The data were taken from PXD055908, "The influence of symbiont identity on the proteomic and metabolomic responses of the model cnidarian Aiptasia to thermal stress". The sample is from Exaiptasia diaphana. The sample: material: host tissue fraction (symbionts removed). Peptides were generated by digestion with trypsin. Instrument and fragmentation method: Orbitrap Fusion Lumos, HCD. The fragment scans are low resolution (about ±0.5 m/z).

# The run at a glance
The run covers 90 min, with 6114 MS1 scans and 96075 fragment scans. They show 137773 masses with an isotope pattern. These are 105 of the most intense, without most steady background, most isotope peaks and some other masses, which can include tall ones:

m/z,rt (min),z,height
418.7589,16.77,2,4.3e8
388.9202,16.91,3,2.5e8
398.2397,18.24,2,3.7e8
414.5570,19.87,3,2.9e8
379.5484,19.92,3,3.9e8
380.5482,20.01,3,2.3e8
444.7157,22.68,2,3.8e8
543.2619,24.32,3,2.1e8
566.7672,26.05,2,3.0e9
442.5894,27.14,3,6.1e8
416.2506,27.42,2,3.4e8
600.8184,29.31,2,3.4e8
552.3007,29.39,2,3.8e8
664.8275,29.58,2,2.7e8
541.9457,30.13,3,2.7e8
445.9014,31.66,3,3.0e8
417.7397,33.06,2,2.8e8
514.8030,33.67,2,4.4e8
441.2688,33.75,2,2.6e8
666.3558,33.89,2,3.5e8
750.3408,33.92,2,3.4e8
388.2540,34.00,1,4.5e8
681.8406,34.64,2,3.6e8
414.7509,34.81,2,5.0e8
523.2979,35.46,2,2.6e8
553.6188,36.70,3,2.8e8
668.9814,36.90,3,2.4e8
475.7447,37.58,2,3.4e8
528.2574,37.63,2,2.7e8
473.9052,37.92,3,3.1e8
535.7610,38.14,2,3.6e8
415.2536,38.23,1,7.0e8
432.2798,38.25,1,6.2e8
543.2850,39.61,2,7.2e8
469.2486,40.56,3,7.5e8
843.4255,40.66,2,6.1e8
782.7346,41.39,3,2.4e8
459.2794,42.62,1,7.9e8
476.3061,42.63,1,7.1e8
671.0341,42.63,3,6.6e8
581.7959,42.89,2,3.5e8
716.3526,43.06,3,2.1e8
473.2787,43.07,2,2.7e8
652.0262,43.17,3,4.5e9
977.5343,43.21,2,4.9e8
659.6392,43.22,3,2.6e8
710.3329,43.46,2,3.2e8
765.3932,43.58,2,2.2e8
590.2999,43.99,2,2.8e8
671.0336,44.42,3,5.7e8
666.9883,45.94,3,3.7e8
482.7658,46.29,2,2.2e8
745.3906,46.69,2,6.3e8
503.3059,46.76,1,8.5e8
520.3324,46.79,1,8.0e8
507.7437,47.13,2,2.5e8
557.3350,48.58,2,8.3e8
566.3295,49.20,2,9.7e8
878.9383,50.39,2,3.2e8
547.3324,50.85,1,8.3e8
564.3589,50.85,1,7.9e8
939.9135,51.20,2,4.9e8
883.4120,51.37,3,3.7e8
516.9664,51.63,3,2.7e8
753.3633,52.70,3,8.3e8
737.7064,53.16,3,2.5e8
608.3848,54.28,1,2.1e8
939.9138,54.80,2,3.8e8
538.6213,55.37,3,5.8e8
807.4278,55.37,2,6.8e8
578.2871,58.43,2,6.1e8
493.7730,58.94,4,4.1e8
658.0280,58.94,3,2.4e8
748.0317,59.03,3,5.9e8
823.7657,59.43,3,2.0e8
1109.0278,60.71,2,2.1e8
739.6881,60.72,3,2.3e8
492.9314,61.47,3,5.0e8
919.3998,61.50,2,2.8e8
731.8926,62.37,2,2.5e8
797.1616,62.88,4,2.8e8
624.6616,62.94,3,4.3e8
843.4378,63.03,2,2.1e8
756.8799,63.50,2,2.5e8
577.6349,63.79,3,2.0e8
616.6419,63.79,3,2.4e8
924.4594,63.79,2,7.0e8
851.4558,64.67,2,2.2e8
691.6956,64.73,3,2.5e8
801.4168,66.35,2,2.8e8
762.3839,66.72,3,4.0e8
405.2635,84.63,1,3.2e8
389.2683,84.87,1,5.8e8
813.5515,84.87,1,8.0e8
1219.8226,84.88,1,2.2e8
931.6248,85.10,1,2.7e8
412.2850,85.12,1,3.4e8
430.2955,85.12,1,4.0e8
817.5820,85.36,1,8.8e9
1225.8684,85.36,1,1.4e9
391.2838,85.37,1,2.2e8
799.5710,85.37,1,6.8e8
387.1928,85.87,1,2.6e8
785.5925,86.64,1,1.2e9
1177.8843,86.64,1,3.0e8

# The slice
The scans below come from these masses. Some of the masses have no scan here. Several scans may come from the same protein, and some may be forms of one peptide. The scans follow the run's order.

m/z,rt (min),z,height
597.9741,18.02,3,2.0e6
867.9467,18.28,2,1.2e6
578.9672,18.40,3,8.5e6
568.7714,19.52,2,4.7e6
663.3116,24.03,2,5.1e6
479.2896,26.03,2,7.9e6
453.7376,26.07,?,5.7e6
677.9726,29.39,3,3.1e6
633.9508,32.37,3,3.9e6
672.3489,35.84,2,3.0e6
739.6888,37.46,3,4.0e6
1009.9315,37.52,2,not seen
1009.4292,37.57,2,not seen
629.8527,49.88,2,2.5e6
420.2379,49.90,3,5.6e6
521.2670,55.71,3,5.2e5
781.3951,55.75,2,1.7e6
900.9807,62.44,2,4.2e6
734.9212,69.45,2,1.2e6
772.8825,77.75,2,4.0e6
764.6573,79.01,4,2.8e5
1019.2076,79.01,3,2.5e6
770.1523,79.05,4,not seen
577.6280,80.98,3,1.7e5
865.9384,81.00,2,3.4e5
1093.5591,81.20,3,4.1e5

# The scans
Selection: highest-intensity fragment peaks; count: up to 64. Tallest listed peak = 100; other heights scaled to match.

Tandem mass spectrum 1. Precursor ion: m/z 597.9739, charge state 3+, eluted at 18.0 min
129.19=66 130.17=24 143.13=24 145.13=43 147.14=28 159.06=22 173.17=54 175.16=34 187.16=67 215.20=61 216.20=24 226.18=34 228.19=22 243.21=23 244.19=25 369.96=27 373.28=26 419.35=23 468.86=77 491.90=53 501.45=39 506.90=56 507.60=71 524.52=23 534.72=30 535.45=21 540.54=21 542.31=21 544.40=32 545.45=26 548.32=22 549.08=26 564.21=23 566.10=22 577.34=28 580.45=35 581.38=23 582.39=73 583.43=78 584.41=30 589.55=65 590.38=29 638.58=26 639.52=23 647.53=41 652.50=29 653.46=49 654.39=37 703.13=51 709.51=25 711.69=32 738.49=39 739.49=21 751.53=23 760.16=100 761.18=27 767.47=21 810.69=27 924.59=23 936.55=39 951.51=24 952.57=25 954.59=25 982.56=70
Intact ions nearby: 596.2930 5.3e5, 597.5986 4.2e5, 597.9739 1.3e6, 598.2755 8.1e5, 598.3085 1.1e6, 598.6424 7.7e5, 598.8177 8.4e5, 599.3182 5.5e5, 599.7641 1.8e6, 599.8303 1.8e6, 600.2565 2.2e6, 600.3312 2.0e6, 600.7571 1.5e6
Identified fragments: 145.13 [a2], 173.17 [b2], 175.16 [y1], 369.96 [y5²⁺], 419.35 [y6²⁺], 544.40 [y4], 583.43 [y9²⁺], 638.58 [y10-H2O²⁺], 647.53 [y10²⁺], 711.69 [y11²⁺], 738.49 [y5], 739.49 [y5 isotope], 760.16 [y12²⁺], 810.69 [y13²⁺]
Peptide: TATPQQAQEVH[Carbamidomethyl]QQLR (very likely)
From: Triosephosphate isomerase (A0A913Y7B0)

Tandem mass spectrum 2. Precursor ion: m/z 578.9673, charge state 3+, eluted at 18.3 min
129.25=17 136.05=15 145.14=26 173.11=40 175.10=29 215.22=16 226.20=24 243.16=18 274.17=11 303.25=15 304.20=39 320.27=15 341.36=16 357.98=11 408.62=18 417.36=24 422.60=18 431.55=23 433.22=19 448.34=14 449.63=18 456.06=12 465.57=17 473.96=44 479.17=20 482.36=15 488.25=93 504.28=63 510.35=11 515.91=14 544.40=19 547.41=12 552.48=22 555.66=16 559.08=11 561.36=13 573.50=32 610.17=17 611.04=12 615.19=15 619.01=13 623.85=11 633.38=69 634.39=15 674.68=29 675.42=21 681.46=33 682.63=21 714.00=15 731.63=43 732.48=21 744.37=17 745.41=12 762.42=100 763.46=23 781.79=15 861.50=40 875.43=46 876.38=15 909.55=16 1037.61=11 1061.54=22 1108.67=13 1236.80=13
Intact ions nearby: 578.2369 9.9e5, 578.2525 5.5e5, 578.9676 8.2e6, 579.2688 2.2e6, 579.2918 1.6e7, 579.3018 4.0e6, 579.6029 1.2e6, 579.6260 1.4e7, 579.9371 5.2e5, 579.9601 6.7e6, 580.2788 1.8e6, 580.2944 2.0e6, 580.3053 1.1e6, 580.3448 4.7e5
Against scan 1, this peptide measures about 57.02 Da lighter. Shared peaks include that scan's b2, y1 and y4. Shifted by that mass, divided by the ion's charge: scan 1's y5 to 681.46, y10²⁺ to 619.01, y12²⁺ to 731.63, y13²⁺ to 781.79.
Identified fragments: 145.14 [a2], 173.11 [b2], 175.10 [y1], 274.17 [b3], 304.20 [y7³⁺], 488.25 [y12³⁺], 544.40 [y4], 619.01 [y10²⁺], 681.46 [y5], 731.63 [y12²⁺], 762.42 [y6-H2O], 763.46 [y6-H2O isotope], 781.79 [y13²⁺], 909.55 [y7], 1037.61 [y8], 1108.67 [y9], 1236.80 [y10]
Peptide: TATPQQAQEVHQQLR (near certain)
From: Triosephosphate isomerase (A0A913Y7B0)

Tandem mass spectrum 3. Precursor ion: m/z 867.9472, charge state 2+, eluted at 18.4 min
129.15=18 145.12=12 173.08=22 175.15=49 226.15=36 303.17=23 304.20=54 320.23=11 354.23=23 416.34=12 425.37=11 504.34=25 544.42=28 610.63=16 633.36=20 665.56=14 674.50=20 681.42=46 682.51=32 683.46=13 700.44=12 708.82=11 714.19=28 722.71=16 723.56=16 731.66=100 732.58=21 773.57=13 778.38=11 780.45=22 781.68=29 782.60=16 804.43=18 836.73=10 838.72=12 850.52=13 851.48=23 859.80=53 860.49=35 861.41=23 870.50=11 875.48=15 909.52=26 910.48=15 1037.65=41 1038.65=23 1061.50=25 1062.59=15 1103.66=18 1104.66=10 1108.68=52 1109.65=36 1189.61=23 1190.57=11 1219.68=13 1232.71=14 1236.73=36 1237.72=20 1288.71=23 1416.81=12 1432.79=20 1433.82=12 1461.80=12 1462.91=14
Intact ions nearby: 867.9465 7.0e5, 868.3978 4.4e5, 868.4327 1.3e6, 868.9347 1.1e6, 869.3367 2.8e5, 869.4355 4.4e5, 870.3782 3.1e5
Same neutral mass as scan 2, in a different charge state and at about the same time. Shared peaks include that scan's y1, y4, y5, y7, y8, y9, y10 and y12²⁺.
Identified fragments: 145.12 [a2], 173.08 [b2], 175.15 [y1], 416.34 [y3], 544.42 [y4], 681.42 [y5], 731.66 [y12²⁺], 780.45 [y6], 909.52 [y7], 910.48 [y7 isotope], 1037.65 [y8], 1038.65 [y8 isotope], 1108.68 [y9], 1109.65 [y9 isotope], 1219.68 [y10-NH3], 1236.73 [y10], 1237.72 [y10 isotope], 1461.80 [y12], 1462.91 [y12 isotope]
Peptide: TATPQQAQEVHQQLR (near certain)
From: Triosephosphate isomerase (A0A913Y7B0)

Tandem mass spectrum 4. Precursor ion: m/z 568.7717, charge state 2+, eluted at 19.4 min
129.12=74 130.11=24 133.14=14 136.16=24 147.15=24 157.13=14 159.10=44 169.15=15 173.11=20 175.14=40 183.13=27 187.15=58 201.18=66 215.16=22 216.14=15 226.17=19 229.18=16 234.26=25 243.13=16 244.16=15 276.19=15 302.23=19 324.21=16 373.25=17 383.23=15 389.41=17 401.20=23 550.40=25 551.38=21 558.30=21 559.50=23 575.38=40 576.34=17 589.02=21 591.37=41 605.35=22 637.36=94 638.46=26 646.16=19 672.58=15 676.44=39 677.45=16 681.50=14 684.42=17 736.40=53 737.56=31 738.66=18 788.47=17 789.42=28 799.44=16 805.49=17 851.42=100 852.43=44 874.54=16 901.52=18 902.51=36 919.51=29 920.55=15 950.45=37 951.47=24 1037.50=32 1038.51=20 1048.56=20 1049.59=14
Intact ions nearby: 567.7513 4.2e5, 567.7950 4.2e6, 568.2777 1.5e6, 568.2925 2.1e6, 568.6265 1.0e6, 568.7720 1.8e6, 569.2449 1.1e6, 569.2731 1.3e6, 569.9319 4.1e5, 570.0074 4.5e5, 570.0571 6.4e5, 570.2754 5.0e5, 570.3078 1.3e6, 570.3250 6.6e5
Identified fragments: 157.13 [y1-H2O], 159.10 [a2], 169.15 [b2-H2O], 175.14 [y1], 187.15 [b2], 276.19 [y2], 373.25 [a4 or y3-NH3], 383.23 [b4-H2O], 401.20 [b4], 550.40 [y4], 637.36 [y5], 638.46 [y5 isotope], 736.40 [y6], 737.56 [y6 isotope], 851.42 [y7], 852.43 [y7 isotope], 950.45 [y8], 951.47 [y8 isotope], 1037.50 [y9], 1038.51 [y9 isotope]
Peptide: VSVDVSC[Carbamidomethyl]NTR (near certain)
From: Triosephosphate isomerase (A0A913Y7B0)

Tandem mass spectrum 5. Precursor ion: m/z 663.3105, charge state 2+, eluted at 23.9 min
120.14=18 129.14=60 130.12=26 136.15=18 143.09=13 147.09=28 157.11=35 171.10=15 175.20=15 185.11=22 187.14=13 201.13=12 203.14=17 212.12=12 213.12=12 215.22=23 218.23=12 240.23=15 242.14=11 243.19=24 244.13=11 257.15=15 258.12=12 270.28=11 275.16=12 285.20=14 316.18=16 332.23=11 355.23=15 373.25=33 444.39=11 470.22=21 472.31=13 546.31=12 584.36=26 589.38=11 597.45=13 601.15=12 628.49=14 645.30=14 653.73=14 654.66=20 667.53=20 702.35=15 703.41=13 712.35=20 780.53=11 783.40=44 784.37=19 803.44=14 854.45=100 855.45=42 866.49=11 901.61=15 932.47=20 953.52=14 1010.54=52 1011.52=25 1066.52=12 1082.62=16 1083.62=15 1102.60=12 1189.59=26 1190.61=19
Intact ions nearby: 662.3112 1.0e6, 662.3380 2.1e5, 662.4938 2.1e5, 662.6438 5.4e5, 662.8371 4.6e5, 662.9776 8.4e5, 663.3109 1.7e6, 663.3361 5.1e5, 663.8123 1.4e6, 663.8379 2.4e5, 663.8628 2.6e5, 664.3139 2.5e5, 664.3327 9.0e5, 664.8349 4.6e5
Identified fragments: 129.14 [y1-H2O], 136.15 [immonium Y], 147.09 [y1], 175.20 [a2], 185.11 [b2-H2O], 203.14 [b2], 316.18 [b3], 355.23 [b4-H2O], 373.25 [b4], 444.39 [a5], 470.22 [y3], 472.31 [b5], 584.36 [y4], 654.66 [precursor-H2O²⁺], 712.35 [y5], 783.40 [y6], 784.37 [y6 isotope], 854.45 [y7], 855.45 [y7 isotope], 953.52 [y8], 1010.54 [y9], 1011.52 [y9 isotope]
Peptide: SDIGVAAQNC[Carbamidomethyl]YK (near certain)
From: Triosephosphate isomerase (A0A913Y7B0)

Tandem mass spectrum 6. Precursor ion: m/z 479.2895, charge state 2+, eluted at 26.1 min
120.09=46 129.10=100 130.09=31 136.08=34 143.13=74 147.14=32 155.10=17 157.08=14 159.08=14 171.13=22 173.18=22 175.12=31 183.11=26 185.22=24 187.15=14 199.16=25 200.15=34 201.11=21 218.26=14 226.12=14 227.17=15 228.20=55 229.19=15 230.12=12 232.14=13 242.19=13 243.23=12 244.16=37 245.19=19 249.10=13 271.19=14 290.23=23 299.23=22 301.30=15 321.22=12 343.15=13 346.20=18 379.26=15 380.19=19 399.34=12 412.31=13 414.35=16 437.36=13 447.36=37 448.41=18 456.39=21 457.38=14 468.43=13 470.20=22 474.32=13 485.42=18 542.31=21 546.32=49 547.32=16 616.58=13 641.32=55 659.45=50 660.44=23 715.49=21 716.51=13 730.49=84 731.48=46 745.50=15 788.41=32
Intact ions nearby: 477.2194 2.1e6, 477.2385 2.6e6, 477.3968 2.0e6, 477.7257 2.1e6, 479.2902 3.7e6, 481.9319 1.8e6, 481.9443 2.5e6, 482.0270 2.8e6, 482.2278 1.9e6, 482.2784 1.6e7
Identified fragments: 129.10 [b2], 147.14 [y1], 200.15 [a3], 218.26 [y2], 228.20 [b3], 271.19 [a4 or y3-H2O], 299.23 [b4], 346.20 [y4], 412.31 [b5], 447.36 [y5], 546.32 [y6], 547.32 [y6 isotope], 659.45 [y7], 660.44 [y7 isotope], 730.49 [y8], 731.48 [y8 isotope]
Peptide: GAVALVTGAAK (near certain)
From: 15-hydroxyprostaglandin dehydrogenase [NAD(+)] (A0A913XW87)

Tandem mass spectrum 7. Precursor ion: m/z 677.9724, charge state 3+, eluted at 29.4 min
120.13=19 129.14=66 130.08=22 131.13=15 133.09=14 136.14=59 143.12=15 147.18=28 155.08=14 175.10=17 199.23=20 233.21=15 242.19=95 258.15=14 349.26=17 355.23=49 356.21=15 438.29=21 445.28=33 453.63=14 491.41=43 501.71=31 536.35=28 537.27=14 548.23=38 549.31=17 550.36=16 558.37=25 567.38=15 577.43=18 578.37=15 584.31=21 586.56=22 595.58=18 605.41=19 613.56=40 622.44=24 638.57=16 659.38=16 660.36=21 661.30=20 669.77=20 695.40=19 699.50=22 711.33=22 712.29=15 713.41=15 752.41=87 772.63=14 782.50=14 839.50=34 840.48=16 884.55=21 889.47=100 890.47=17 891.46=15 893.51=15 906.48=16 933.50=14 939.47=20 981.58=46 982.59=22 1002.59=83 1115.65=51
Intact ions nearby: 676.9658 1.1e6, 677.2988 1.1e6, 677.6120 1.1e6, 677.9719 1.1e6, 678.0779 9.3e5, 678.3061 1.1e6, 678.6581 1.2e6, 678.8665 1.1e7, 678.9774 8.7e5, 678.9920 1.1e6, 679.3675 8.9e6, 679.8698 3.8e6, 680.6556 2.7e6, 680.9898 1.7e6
Identified fragments: 129.14 [y1-H2O], 136.14 [immonium Y], 147.18 [y1], 491.41 [y4], 501.71 [y9²⁺], 548.23 [y5], 549.31 [y5 isotope], 660.36 [y12²⁺], 695.40 [b7-H2O], 711.33 [y6], 782.50 [y7], 839.50 [y8], 840.48 [y8 isotope], 933.50 [b9], 1002.59 [y9]
Peptide: KC[Carbamidomethyl]PVNGGYGPYGAYGPC[Carbamidomethyl]SK (near certain)
From: Calx-beta domain-containing protein (A0A913YH13)

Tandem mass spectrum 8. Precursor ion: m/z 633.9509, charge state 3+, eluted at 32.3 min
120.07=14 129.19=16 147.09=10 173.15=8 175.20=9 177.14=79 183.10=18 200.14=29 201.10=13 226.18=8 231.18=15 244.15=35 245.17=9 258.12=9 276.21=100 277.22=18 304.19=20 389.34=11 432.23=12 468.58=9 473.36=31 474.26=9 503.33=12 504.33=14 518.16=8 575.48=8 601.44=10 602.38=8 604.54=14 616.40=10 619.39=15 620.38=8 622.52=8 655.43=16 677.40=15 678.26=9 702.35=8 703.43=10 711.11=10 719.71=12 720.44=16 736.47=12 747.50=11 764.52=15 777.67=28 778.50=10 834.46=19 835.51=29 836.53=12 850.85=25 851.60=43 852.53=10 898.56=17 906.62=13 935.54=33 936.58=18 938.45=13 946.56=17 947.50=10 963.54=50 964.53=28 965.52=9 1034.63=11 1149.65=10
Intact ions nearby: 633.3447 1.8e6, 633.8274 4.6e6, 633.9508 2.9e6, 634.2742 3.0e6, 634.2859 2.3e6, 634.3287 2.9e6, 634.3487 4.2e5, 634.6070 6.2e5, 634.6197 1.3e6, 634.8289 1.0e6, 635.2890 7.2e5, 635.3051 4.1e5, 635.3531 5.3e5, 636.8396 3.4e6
Identified fragments: 120.07 [immonium F], 175.20 [y1], 183.10 [b2-NH3], 200.14 [b2], 276.21 [y2], 389.34 [y3], 468.58 [y8²⁺], 504.33 [y4], 518.16 [y9²⁺], 575.48 [y10²⁺], 619.39 [y5], 655.43 [y11²⁺], 747.50 [y6 or b13-H2O²⁺], 777.67 [y13²⁺], 834.46 [y7], 850.85 [y14²⁺], 935.54 [y8], 936.58 [y8 isotope], 1034.63 [y9], 1149.65 [y10]
Peptide: AQFDEC[Carbamidomethyl]DVTSKDDLTR (near certain)
From: 15-hydroxyprostaglandin dehydrogenase [NAD(+)] (A0A913XW87)

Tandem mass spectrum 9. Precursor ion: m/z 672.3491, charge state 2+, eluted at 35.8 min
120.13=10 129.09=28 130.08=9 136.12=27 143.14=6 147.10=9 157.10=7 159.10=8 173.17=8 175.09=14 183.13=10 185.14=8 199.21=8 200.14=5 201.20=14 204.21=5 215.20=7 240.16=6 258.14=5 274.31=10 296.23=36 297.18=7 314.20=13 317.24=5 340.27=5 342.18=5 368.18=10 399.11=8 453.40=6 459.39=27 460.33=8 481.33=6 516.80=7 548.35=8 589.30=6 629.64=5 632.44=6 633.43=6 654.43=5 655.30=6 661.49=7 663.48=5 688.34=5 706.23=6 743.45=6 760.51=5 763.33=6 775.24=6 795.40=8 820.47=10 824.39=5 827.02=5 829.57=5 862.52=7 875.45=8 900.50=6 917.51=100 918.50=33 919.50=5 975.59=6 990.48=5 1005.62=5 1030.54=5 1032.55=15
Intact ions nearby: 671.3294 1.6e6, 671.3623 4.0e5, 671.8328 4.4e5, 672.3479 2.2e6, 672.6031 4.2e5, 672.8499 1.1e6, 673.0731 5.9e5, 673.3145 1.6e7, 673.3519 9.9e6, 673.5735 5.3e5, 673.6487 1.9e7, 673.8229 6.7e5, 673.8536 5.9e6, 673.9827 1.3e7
Identified fragments: 157.10 [y1-H2O], 173.17 [a2], 175.09 [y1], 183.13 [b2-H2O], 201.20 [b2], 296.23 [b3-H2O], 314.20 [b3], 459.39 [y10²⁺], 548.35 [y5], 663.48 [precursor-H2O²⁺], 688.34 [y7-H2O], 763.33 [y8], 820.47 [y9], 900.50 [y10-NH3], 917.51 [y10], 918.50 [y10 isotope], 1030.54 [y11]
Peptide: ISLLPGGSAGNSDR (near certain)
From: Calx-beta domain-containing protein (A0A913YH13)

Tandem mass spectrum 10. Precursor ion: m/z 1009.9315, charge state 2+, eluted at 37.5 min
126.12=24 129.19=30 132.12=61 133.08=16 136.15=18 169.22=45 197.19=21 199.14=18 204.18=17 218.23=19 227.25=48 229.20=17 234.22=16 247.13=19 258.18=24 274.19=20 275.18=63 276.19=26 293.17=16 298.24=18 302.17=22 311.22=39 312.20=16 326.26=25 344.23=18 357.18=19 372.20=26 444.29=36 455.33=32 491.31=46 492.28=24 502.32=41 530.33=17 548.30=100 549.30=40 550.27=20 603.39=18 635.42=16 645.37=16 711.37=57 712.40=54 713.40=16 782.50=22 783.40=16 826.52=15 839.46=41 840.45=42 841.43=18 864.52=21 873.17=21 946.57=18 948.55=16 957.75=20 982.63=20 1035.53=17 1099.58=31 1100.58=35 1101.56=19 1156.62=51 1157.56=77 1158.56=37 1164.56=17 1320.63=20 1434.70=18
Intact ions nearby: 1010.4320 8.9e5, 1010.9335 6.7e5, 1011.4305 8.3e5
Identified fragments: 129.19 [y1-H2O], 136.15 [immonium Y], 234.22 [y2], 247.13 [a2], 258.18 [b2-NH3], 275.18 [b2], 344.23 [a3], 372.20 [b3], 491.31 [y4], 530.33 [y5-H2O], 548.30 [y5], 549.30 [y5 isotope], 711.37 [y6], 782.50 [y7], 839.46 [y8], 1099.58 [y10], 1156.62 [y11]
Peptide: NC[Carbamidomethyl]PVNGGYGPYGAYGPC[Carbamidomethyl]SK with an M+1 precursor (near certain)
From: Calx-beta domain-containing protein (A0A913YH13)

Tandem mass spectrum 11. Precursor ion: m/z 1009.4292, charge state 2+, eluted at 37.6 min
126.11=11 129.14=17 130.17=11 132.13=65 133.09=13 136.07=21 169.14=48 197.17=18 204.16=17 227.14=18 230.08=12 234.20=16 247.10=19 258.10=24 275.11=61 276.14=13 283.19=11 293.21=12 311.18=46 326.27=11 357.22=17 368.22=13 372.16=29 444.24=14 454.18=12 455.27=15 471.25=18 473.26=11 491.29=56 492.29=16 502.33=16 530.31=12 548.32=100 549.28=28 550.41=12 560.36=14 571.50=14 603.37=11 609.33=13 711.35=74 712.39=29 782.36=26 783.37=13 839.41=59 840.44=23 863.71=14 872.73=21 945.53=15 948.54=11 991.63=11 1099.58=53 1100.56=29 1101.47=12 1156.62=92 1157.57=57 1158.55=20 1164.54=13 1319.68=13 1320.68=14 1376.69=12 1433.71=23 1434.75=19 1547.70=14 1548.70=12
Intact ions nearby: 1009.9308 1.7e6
Identified fragments: 129.14 [y1-H2O], 136.07 [immonium Y], 234.20 [y2], 247.10 [a2], 258.10 [b2-NH3], 275.11 [b2], 372.16 [b3], 454.18 [b4-NH3], 471.25 [b4], 473.26 [y4-H2O], 491.29 [y4], 492.29 [y4 isotope], 530.31 [y5-H2O], 548.32 [y5], 549.28 [y5 isotope], 711.35 [y6], 712.39 [y6 isotope], 782.36 [y7], 783.37 [y7 isotope], 839.41 [y8], 840.44 [y8 isotope], 872.73 [y17²⁺], 1099.58 [y10], 1100.56 [y10 isotope], 1156.62 [y11], 1157.57 [y11 isotope], 1319.68 [y12], 1376.69 [y13], 1433.71 [y14], 1434.75 [y14 isotope], 1547.70 [y15], 1548.70 [y15 isotope]
Peptide: NC[Carbamidomethyl]PVNGGYGPYGAYGPC[Carbamidomethyl]SK (near certain)
From: Calx-beta domain-containing protein (A0A913YH13)

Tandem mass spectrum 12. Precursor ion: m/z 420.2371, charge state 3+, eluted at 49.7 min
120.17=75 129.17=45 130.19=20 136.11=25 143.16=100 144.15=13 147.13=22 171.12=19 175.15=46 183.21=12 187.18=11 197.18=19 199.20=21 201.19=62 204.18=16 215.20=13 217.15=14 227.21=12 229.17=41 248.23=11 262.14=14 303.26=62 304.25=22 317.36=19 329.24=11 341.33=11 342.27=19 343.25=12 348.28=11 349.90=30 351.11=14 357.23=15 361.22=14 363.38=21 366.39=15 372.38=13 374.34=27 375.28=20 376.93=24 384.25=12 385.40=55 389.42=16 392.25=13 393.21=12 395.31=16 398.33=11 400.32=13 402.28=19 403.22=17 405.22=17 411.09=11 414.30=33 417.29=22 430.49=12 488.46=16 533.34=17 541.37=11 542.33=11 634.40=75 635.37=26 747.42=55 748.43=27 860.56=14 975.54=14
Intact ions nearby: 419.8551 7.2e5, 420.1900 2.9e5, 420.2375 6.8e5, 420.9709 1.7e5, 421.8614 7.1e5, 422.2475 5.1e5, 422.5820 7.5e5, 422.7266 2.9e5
Identified fragments: 143.16 [a2], 171.12 [b2], 175.15 [y1], 303.26 [y2], 374.34 [y6²⁺], 400.32 [y3-H2O], 414.30 [precursor-H2O³⁺], 488.46 [y8²⁺], 533.34 [y4], 634.40 [y5], 635.37 [y5 isotope], 747.42 [y6], 748.43 [y6 isotope], 860.56 [y7], 975.54 [y8]
Peptide: GLIDIITDDKR (very likely)
From: 15-hydroxyprostaglandin dehydrogenase [NAD(+)] (A0A913XW87)

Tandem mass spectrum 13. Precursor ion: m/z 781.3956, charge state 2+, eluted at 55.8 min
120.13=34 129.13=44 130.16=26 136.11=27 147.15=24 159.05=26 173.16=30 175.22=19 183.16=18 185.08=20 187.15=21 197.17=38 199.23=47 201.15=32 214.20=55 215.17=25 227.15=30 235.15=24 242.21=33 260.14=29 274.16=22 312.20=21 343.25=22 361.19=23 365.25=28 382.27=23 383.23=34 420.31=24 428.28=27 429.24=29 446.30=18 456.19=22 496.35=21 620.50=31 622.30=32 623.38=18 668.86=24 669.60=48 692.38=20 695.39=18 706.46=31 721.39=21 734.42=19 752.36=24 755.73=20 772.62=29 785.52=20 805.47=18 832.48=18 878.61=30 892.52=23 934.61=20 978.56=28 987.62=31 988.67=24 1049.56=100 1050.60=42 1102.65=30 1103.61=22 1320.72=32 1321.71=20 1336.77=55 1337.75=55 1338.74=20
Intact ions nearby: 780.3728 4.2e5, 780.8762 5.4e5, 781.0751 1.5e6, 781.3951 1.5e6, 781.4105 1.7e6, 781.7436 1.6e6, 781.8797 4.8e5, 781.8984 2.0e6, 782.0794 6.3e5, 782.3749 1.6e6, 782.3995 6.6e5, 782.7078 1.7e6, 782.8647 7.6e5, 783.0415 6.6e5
Identified fragments: 129.13 [y1-H2O], 147.15 [y1], 159.05 [immonium W], 214.20 [a2], 242.21 [b2], 312.20 [b3-NH3], 382.27 [b4-H2O], 383.23 [b4-NH3], 420.31 [y3], 496.35 [b5-NH3], 622.30 [y5], 623.38 [y5 isotope], 695.39 [b7-H2O], 721.39 [y6], 772.62 [precursor-H2O²⁺], 832.48 [y7-NH3], 978.56 [y8], 1049.56 [y9], 1050.60 [y9 isotope], 1320.72 [y12], 1321.71 [y12 isotope]
Peptide: QLSAIAEQVSDWSK (near certain)
From: Triosephosphate isomerase (A0A913Y7B0)

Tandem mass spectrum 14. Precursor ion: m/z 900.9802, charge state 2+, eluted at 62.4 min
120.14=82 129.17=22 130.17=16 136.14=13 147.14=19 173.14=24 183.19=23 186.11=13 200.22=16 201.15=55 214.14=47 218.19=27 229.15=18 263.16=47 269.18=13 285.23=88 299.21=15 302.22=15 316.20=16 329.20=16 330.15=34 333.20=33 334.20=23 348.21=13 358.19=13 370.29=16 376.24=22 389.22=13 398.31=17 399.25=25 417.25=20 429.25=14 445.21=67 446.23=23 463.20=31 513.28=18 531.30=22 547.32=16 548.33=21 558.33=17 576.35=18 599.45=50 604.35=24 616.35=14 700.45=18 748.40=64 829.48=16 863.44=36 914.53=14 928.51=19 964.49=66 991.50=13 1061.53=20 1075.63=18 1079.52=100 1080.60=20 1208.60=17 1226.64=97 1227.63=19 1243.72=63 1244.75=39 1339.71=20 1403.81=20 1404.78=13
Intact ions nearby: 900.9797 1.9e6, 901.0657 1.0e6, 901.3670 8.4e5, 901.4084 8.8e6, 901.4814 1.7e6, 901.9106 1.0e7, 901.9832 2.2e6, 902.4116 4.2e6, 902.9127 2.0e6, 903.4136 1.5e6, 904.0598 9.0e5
Identified fragments: 120.14 [immonium F], 129.17 [y1-H2O], 147.14 [y1], 186.11 [a2], 214.14 [b2], 285.23 [b3], 370.29 [a4], 389.22 [y3], 398.31 [b4], 558.33 [b5], 599.45 [y5], 700.45 [y6], 829.48 [y7], 928.51 [y8], 1075.63 [y9], 1243.72 [y11], 1244.75 [y11 isotope], 1403.81 [y12], 1404.78 [y12 isotope]
Peptide: VNAIC[Carbamidomethyl]PAFVETPLLEK (near certain)
From: 15-hydroxyprostaglandin dehydrogenase [NAD(+)] (A0A913XW87)

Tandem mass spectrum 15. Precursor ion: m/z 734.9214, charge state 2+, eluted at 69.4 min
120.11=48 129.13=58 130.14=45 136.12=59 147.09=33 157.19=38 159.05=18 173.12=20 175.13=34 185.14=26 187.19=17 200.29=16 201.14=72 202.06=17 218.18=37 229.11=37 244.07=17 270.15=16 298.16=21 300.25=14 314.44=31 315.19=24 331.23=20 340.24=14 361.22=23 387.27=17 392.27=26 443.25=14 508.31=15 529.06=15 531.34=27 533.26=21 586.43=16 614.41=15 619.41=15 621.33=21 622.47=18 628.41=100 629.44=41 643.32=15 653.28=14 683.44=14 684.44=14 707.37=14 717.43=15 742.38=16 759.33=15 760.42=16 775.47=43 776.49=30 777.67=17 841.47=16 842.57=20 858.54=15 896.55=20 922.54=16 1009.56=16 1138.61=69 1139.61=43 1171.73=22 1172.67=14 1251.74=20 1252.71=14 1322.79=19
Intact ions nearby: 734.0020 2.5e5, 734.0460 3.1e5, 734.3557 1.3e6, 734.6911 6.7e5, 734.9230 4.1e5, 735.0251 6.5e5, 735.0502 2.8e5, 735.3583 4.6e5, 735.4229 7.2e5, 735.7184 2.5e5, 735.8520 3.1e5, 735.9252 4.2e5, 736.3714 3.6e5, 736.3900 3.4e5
Identified fragments: 129.13 [y1-H2O], 147.09 [y1], 157.19 [a2], 185.14 [b2], 201.14 [y2-NH3], 218.18 [y2], 270.15 [a3], 298.16 [b3], 331.23 [y3], 392.27 [b7²⁺], 443.25 [y4-NH3], 529.06 [y9²⁺], 586.43 [y10²⁺], 842.57 [y7], 896.55 [b8], 1009.56 [b9], 1138.61 [b10], 1139.61 [b10 isotope], 1171.73 [y10], 1172.67 [y10 isotope], 1251.74 [b11], 1252.71 [b11 isotope], 1322.79 [b12]
Peptide: [Acetyl]-AAIDVDRLIEIAK (near certain)
From: EXPERA domain-containing protein (A0A913WPF0)

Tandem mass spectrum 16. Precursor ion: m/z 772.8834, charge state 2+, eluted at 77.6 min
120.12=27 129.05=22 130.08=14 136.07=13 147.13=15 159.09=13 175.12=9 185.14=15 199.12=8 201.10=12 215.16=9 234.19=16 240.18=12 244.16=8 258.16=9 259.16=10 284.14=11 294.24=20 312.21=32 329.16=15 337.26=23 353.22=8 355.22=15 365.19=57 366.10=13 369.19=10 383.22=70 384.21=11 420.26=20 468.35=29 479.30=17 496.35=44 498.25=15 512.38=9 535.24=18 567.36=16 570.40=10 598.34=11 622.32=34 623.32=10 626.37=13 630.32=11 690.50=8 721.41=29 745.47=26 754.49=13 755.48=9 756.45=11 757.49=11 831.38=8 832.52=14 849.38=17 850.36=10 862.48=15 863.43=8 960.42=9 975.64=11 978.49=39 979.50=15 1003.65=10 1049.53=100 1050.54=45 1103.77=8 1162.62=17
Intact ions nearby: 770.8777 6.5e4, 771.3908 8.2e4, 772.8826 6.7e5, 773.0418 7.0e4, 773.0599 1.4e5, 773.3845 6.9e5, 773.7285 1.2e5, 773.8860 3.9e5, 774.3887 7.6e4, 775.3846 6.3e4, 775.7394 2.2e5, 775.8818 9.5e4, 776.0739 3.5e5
Against scan 13, the neutral mass is about 17.02 Da lighter. The peaks in common include that scan's y1, y3, y5, y6, y8 and y9.
Identified fragments: 129.05 [y1-H2O], 147.13 [y1], 159.09 [immonium W], 234.19 [y2], 284.14 [a3], 294.24 [b3-H2O], 312.21 [b3], 355.22 [a4], 365.19 [b4-H2O], 383.22 [b4], 384.21 [b4 isotope], 420.26 [y3], 468.35 [a5], 479.30 [b5-NH3], 496.35 [b5], 535.24 [y4], 567.36 [b6], 622.32 [y5], 623.32 [y5 isotope], 721.41 [y6], 849.38 [y7], 850.36 [y7 isotope], 978.49 [y8], 979.50 [y8 isotope], 1049.53 [y9], 1050.54 [y9 isotope], 1162.62 [y10]
Peptide: [Gln->pyro-Glu]-QLSAIAEQVSDWSK (near certain)
From: Triosephosphate isomerase (A0A913Y7B0)

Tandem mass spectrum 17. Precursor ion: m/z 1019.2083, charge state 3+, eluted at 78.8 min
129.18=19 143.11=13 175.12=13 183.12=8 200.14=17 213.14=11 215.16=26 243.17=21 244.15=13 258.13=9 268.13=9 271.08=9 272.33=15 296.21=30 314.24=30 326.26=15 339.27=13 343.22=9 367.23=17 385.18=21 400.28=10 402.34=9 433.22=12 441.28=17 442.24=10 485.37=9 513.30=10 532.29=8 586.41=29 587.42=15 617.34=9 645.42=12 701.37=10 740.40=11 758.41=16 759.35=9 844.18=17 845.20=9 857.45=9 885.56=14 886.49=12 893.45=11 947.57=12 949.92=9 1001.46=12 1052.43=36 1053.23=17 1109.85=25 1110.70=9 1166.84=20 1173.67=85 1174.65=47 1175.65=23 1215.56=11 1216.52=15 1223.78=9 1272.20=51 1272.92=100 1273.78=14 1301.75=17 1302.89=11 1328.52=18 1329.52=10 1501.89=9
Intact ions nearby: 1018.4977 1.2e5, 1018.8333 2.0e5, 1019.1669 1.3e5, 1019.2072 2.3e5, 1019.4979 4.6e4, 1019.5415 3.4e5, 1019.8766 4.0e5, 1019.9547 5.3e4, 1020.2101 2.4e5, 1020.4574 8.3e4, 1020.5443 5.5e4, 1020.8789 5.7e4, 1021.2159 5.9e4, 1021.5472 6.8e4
Identified fragments: 175.12 [y1], 215.16 [a2], 243.17 [b2], 296.21 [b3-H2O], 314.24 [b3], 343.22 [y3-NH3], 367.23 [b4-H2O], 385.18 [b4], 513.30 [b5], 586.41 [y5], 587.42 [y5 isotope], 701.37 [y6], 740.40 [y21³⁺], 844.18 [y16²⁺], 893.45 [y17²⁺], 947.57 [y8], 949.92 [y18²⁺], 1052.43 [y20²⁺], 1109.85 [y21²⁺], 1173.67 [y10], 1174.65 [y10 isotope], 1223.78 [y23²⁺], 1272.20 [y24²⁺], 1301.75 [y11], 1302.89 [y11 isotope], 1501.89 [y13]
Peptide: ELAAQPDIDGFLVGGASLKPEFVDIINAR (near certain)
From: Triosephosphate isomerase (A0A913Y7B0)

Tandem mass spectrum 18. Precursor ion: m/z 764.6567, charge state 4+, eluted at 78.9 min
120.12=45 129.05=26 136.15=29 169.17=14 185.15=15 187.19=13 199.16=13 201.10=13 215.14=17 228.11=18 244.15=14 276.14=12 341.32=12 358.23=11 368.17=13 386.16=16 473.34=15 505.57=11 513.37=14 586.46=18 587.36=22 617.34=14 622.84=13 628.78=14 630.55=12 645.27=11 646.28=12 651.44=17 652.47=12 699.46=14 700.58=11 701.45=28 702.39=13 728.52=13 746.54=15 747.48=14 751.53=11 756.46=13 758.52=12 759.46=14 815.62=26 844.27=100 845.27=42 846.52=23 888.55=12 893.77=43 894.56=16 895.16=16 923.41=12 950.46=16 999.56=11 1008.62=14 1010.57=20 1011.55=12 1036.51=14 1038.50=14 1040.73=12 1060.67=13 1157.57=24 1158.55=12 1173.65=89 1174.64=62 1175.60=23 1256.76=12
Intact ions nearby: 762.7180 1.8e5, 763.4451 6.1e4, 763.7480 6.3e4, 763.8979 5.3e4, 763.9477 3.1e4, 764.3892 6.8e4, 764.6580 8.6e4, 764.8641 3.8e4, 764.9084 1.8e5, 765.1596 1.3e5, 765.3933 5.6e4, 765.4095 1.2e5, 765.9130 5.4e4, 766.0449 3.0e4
Same neutral mass as scan 17, at another charge and at about the same time. Shared peaks include scan 17's b5, y5, y6, y10, y16²⁺ and y17²⁺.
Identified fragments: 120.12 [immonium F], 215.14 [a2], 473.34 [y4], 513.37 [b5], 586.46 [y5], 587.36 [y10²⁺], 651.44 [y11²⁺], 701.45 [y6], 702.39 [y6 isotope], 751.53 [y13²⁺], 815.62 [y15²⁺], 844.27 [y16²⁺], 893.77 [y17²⁺], 1010.57 [b10], 1011.55 [b10 isotope], 1157.57 [b11], 1158.55 [b11 isotope], 1173.65 [y10], 1174.64 [y10 isotope]
Peptide: ELAAQPDIDGFLVGGASLKPEFVDIINAR (very likely)
From: Triosephosphate isomerase (A0A913Y7B0)

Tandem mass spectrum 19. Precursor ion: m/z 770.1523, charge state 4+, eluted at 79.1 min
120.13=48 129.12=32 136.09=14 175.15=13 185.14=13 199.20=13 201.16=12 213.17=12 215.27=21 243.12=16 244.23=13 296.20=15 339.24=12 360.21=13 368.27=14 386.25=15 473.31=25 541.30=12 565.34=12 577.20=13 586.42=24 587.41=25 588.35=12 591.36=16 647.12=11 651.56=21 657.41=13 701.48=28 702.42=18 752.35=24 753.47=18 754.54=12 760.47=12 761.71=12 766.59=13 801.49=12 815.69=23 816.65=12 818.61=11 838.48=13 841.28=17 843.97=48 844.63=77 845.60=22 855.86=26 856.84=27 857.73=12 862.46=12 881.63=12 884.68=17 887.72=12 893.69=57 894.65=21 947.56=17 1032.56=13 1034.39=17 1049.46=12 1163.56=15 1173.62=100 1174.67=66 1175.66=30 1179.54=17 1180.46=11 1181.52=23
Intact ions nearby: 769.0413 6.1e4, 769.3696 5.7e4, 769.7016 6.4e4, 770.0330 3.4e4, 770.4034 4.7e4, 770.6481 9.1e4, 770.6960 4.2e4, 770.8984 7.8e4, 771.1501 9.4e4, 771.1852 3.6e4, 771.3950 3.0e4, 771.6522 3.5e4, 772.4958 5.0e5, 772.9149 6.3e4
Against scan 17, this peptide measures about 21.98 Da heavier. Shared peaks include scan 17's b2, y1, y5, y6, y8, y10, y16²⁺ and y17²⁺.
Identified fragments: 120.13 [immonium F], 175.15 [y1], 243.12 [b2], 296.20 [b3-H2O], 360.21 [y3], 473.31 [y4], 586.42 [y5], 587.41 [y10²⁺], 651.56 [y11²⁺], 701.48 [y6], 815.69 [y15²⁺], 838.48 [b8], 843.97 [y16²⁺], 884.68 [y17-H2O²⁺], 893.69 [y17²⁺], 947.56 [y8], 1032.56 [b10], 1173.62 [y10], 1174.67 [y10 isotope], 1179.54 [b11], 1180.46 [b11 isotope]
Peptide: ELAAQPDIDGFLVGGASLKPEFVDIINAR, carrying a sodium ion in place of a proton (+21.982 Da) at an undetermined site (very likely)
From: Triosephosphate isomerase (A0A913Y7B0)

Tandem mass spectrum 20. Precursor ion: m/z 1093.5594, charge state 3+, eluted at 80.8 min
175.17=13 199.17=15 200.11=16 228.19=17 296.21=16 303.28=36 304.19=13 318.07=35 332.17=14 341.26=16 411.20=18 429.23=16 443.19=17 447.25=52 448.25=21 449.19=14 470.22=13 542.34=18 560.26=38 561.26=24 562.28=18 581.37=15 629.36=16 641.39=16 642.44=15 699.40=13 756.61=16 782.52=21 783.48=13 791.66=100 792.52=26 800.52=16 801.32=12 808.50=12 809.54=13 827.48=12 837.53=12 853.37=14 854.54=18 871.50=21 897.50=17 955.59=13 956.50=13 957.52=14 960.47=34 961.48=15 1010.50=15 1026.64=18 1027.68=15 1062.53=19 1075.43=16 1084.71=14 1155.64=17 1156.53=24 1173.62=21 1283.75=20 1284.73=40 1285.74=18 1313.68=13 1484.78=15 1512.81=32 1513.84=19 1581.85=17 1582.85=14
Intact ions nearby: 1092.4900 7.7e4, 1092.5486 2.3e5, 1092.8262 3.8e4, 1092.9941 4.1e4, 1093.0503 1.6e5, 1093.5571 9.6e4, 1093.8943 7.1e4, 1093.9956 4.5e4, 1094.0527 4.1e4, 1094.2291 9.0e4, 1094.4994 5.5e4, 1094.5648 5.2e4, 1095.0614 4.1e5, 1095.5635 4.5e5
Identified fragments: 200.11 [a2 or y2-H2O], 228.19 [b2], 332.17 [y3], 341.26 [b3], 470.22 [b4], 782.52 [y7], 783.48 [y7 isotope], 791.66 [y14²⁺], 854.54 [b8-NH3], 871.50 [b8], 897.50 [y8], 1010.50 [y9], 1155.64 [y10-H2O], 1173.62 [y10], 1313.68 [b12], 1484.78 [y13], 1581.85 [y14]
Peptide: NLLENSLSPDTEVVVSPPTLYLDYVSTNAK (very likely)
From: Triosephosphate isomerase (A0A913Y7B0)

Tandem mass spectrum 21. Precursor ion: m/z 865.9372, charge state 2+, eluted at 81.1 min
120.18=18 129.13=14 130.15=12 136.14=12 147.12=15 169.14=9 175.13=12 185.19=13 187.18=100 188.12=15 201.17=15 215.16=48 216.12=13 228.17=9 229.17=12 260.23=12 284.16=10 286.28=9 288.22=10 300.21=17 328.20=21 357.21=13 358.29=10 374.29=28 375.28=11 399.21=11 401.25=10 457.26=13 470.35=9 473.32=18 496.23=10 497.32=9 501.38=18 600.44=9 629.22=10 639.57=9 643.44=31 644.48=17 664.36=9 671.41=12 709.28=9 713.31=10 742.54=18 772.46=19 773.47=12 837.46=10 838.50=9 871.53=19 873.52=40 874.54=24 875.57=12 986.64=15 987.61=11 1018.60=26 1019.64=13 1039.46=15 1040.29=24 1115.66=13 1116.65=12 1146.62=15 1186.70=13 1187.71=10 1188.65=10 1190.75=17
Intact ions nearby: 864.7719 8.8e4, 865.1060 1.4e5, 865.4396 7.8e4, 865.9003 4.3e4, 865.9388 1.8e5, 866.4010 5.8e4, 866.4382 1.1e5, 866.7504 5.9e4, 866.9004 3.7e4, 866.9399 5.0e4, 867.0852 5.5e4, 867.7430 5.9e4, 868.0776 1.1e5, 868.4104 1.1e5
Identified fragments: 120.18 [immonium F], 175.13 [y1], 201.17 [a2], 229.17 [b2], 288.22 [y2], 300.21 [a3], 328.20 [b3], 457.26 [b4], 501.38 [y4], 600.44 [y5], 671.41 [y6], 713.31 [b6], 742.54 [y7], 871.53 [y8], 1018.60 [y9], 1019.64 [y9 isotope], 1146.62 [y10]
Peptide: [Acetyl]-ADVEQQFEAAVNVIR (near certain)
From: ACB domain-containing protein (A0A913YB87)

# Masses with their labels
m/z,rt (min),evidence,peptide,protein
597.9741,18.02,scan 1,TATPQQAQEVH[Carbamidomethyl]QQLR,Triosephosphate isomerase (A0A913Y7B0)
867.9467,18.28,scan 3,TATPQQAQEVHQQLR,Triosephosphate isomerase (A0A913Y7B0)
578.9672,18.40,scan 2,TATPQQAQEVHQQLR,Triosephosphate isomerase (A0A913Y7B0)
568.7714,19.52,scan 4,VSVDVSC[Carbamidomethyl]NTR,Triosephosphate isomerase (A0A913Y7B0)
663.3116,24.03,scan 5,SDIGVAAQNC[Carbamidomethyl]YK,Triosephosphate isomerase (A0A913Y7B0)
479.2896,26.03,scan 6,GAVALVTGAAK,15-hydroxyprostaglandin dehydrogenase [NAD(+)] (A0A913XW87)
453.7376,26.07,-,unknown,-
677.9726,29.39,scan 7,KC[Carbamidomethyl]PVNGGYGPYGAYGPC[Carbamidomethyl]SK,Calx-beta domain-containing protein (A0A913YH13)
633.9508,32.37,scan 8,AQFDEC[Carbamidomethyl]DVTSKDDLTR,15-hydroxyprostaglandin dehydrogenase [NAD(+)] (A0A913XW87)
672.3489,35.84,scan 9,ISLLPGGSAGNSDR,Calx-beta domain-containing protein (A0A913YH13)
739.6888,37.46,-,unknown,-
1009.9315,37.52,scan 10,NC[Carbamidomethyl]PVNGGYGPYGAYGPC[Carbamidomethyl]SK with an M+1 precursor,Calx-beta domain-containing protein (A0A913YH13)
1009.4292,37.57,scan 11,NC[Carbamidomethyl]PVNGGYGPYGAYGPC[Carbamidomethyl]SK,Calx-beta domain-containing protein (A0A913YH13)
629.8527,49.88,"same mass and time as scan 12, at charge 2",GLIDIITDDKR,15-hydroxyprostaglandin dehydrogenase [NAD(+)] (A0A913XW87)
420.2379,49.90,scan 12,GLIDIITDDKR,15-hydroxyprostaglandin dehydrogenase [NAD(+)] (A0A913XW87)
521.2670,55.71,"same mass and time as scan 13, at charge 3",QLSAIAEQVSDWSK,Triosephosphate isomerase (A0A913Y7B0)
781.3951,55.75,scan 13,QLSAIAEQVSDWSK,Triosephosphate isomerase (A0A913Y7B0)
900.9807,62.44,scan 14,VNAIC[Carbamidomethyl]PAFVETPLLEK,15-hydroxyprostaglandin dehydrogenase [NAD(+)] (A0A913XW87)
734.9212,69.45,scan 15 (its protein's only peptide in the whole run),[Acetyl]-AAIDVDRLIEIAK,EXPERA domain-containing protein (A0A913WPF0) (rests on one peptide)
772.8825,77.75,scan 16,[Gln->pyro-Glu]-QLSAIAEQVSDWSK,Triosephosphate isomerase (A0A913Y7B0)
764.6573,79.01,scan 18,ELAAQPDIDGFLVGGASLKPEFVDIINAR,Triosephosphate isomerase (A0A913Y7B0)
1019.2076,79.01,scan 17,ELAAQPDIDGFLVGGASLKPEFVDIINAR,Triosephosphate isomerase (A0A913Y7B0)
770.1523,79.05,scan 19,ELAAQPDIDGFLVGGASLKPEFVDIINAR + a sodium ion in place of a proton (+21.982 Da) (site open),Triosephosphate isomerase (A0A913Y7B0)
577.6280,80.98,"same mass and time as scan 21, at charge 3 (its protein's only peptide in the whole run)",[Acetyl]-ADVEQQFEAAVNVIR,ACB domain-containing protein (A0A913YB87) (rests on one peptide)
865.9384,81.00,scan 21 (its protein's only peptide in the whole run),[Acetyl]-ADVEQQFEAAVNVIR,ACB domain-containing protein (A0A913YB87) (rests on one peptide)
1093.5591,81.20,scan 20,NLLENSLSPDTEVVVSPPTLYLDYVSTNAK,Triosephosphate isomerase (A0A913Y7B0)

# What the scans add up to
- Scans 1, 2, 3, 4, 5, 13, 16, 17, 18, 19 and 20: 6 peptides of Triosephosphate isomerase (A0A913Y7B0). These scans cover residues 26-67, 145-158, 174-188, 195-204 and 218-246 of its 247 residues.
- Scans 6, 8, 12 and 14: 4 peptides of 15-hydroxyprostaglandin dehydrogenase [NAD(+)] (A0A913XW87). These scans cover residues 5-15, 59-74, 172-187 and 213-223 of its 246 residues.
- Scans 7, 9, 10 and 11: 3 peptides of Calx-beta domain-containing protein (A0A913YH13). These scans cover residues 79-97, 136-154 and 578-591 of its 1209 residues.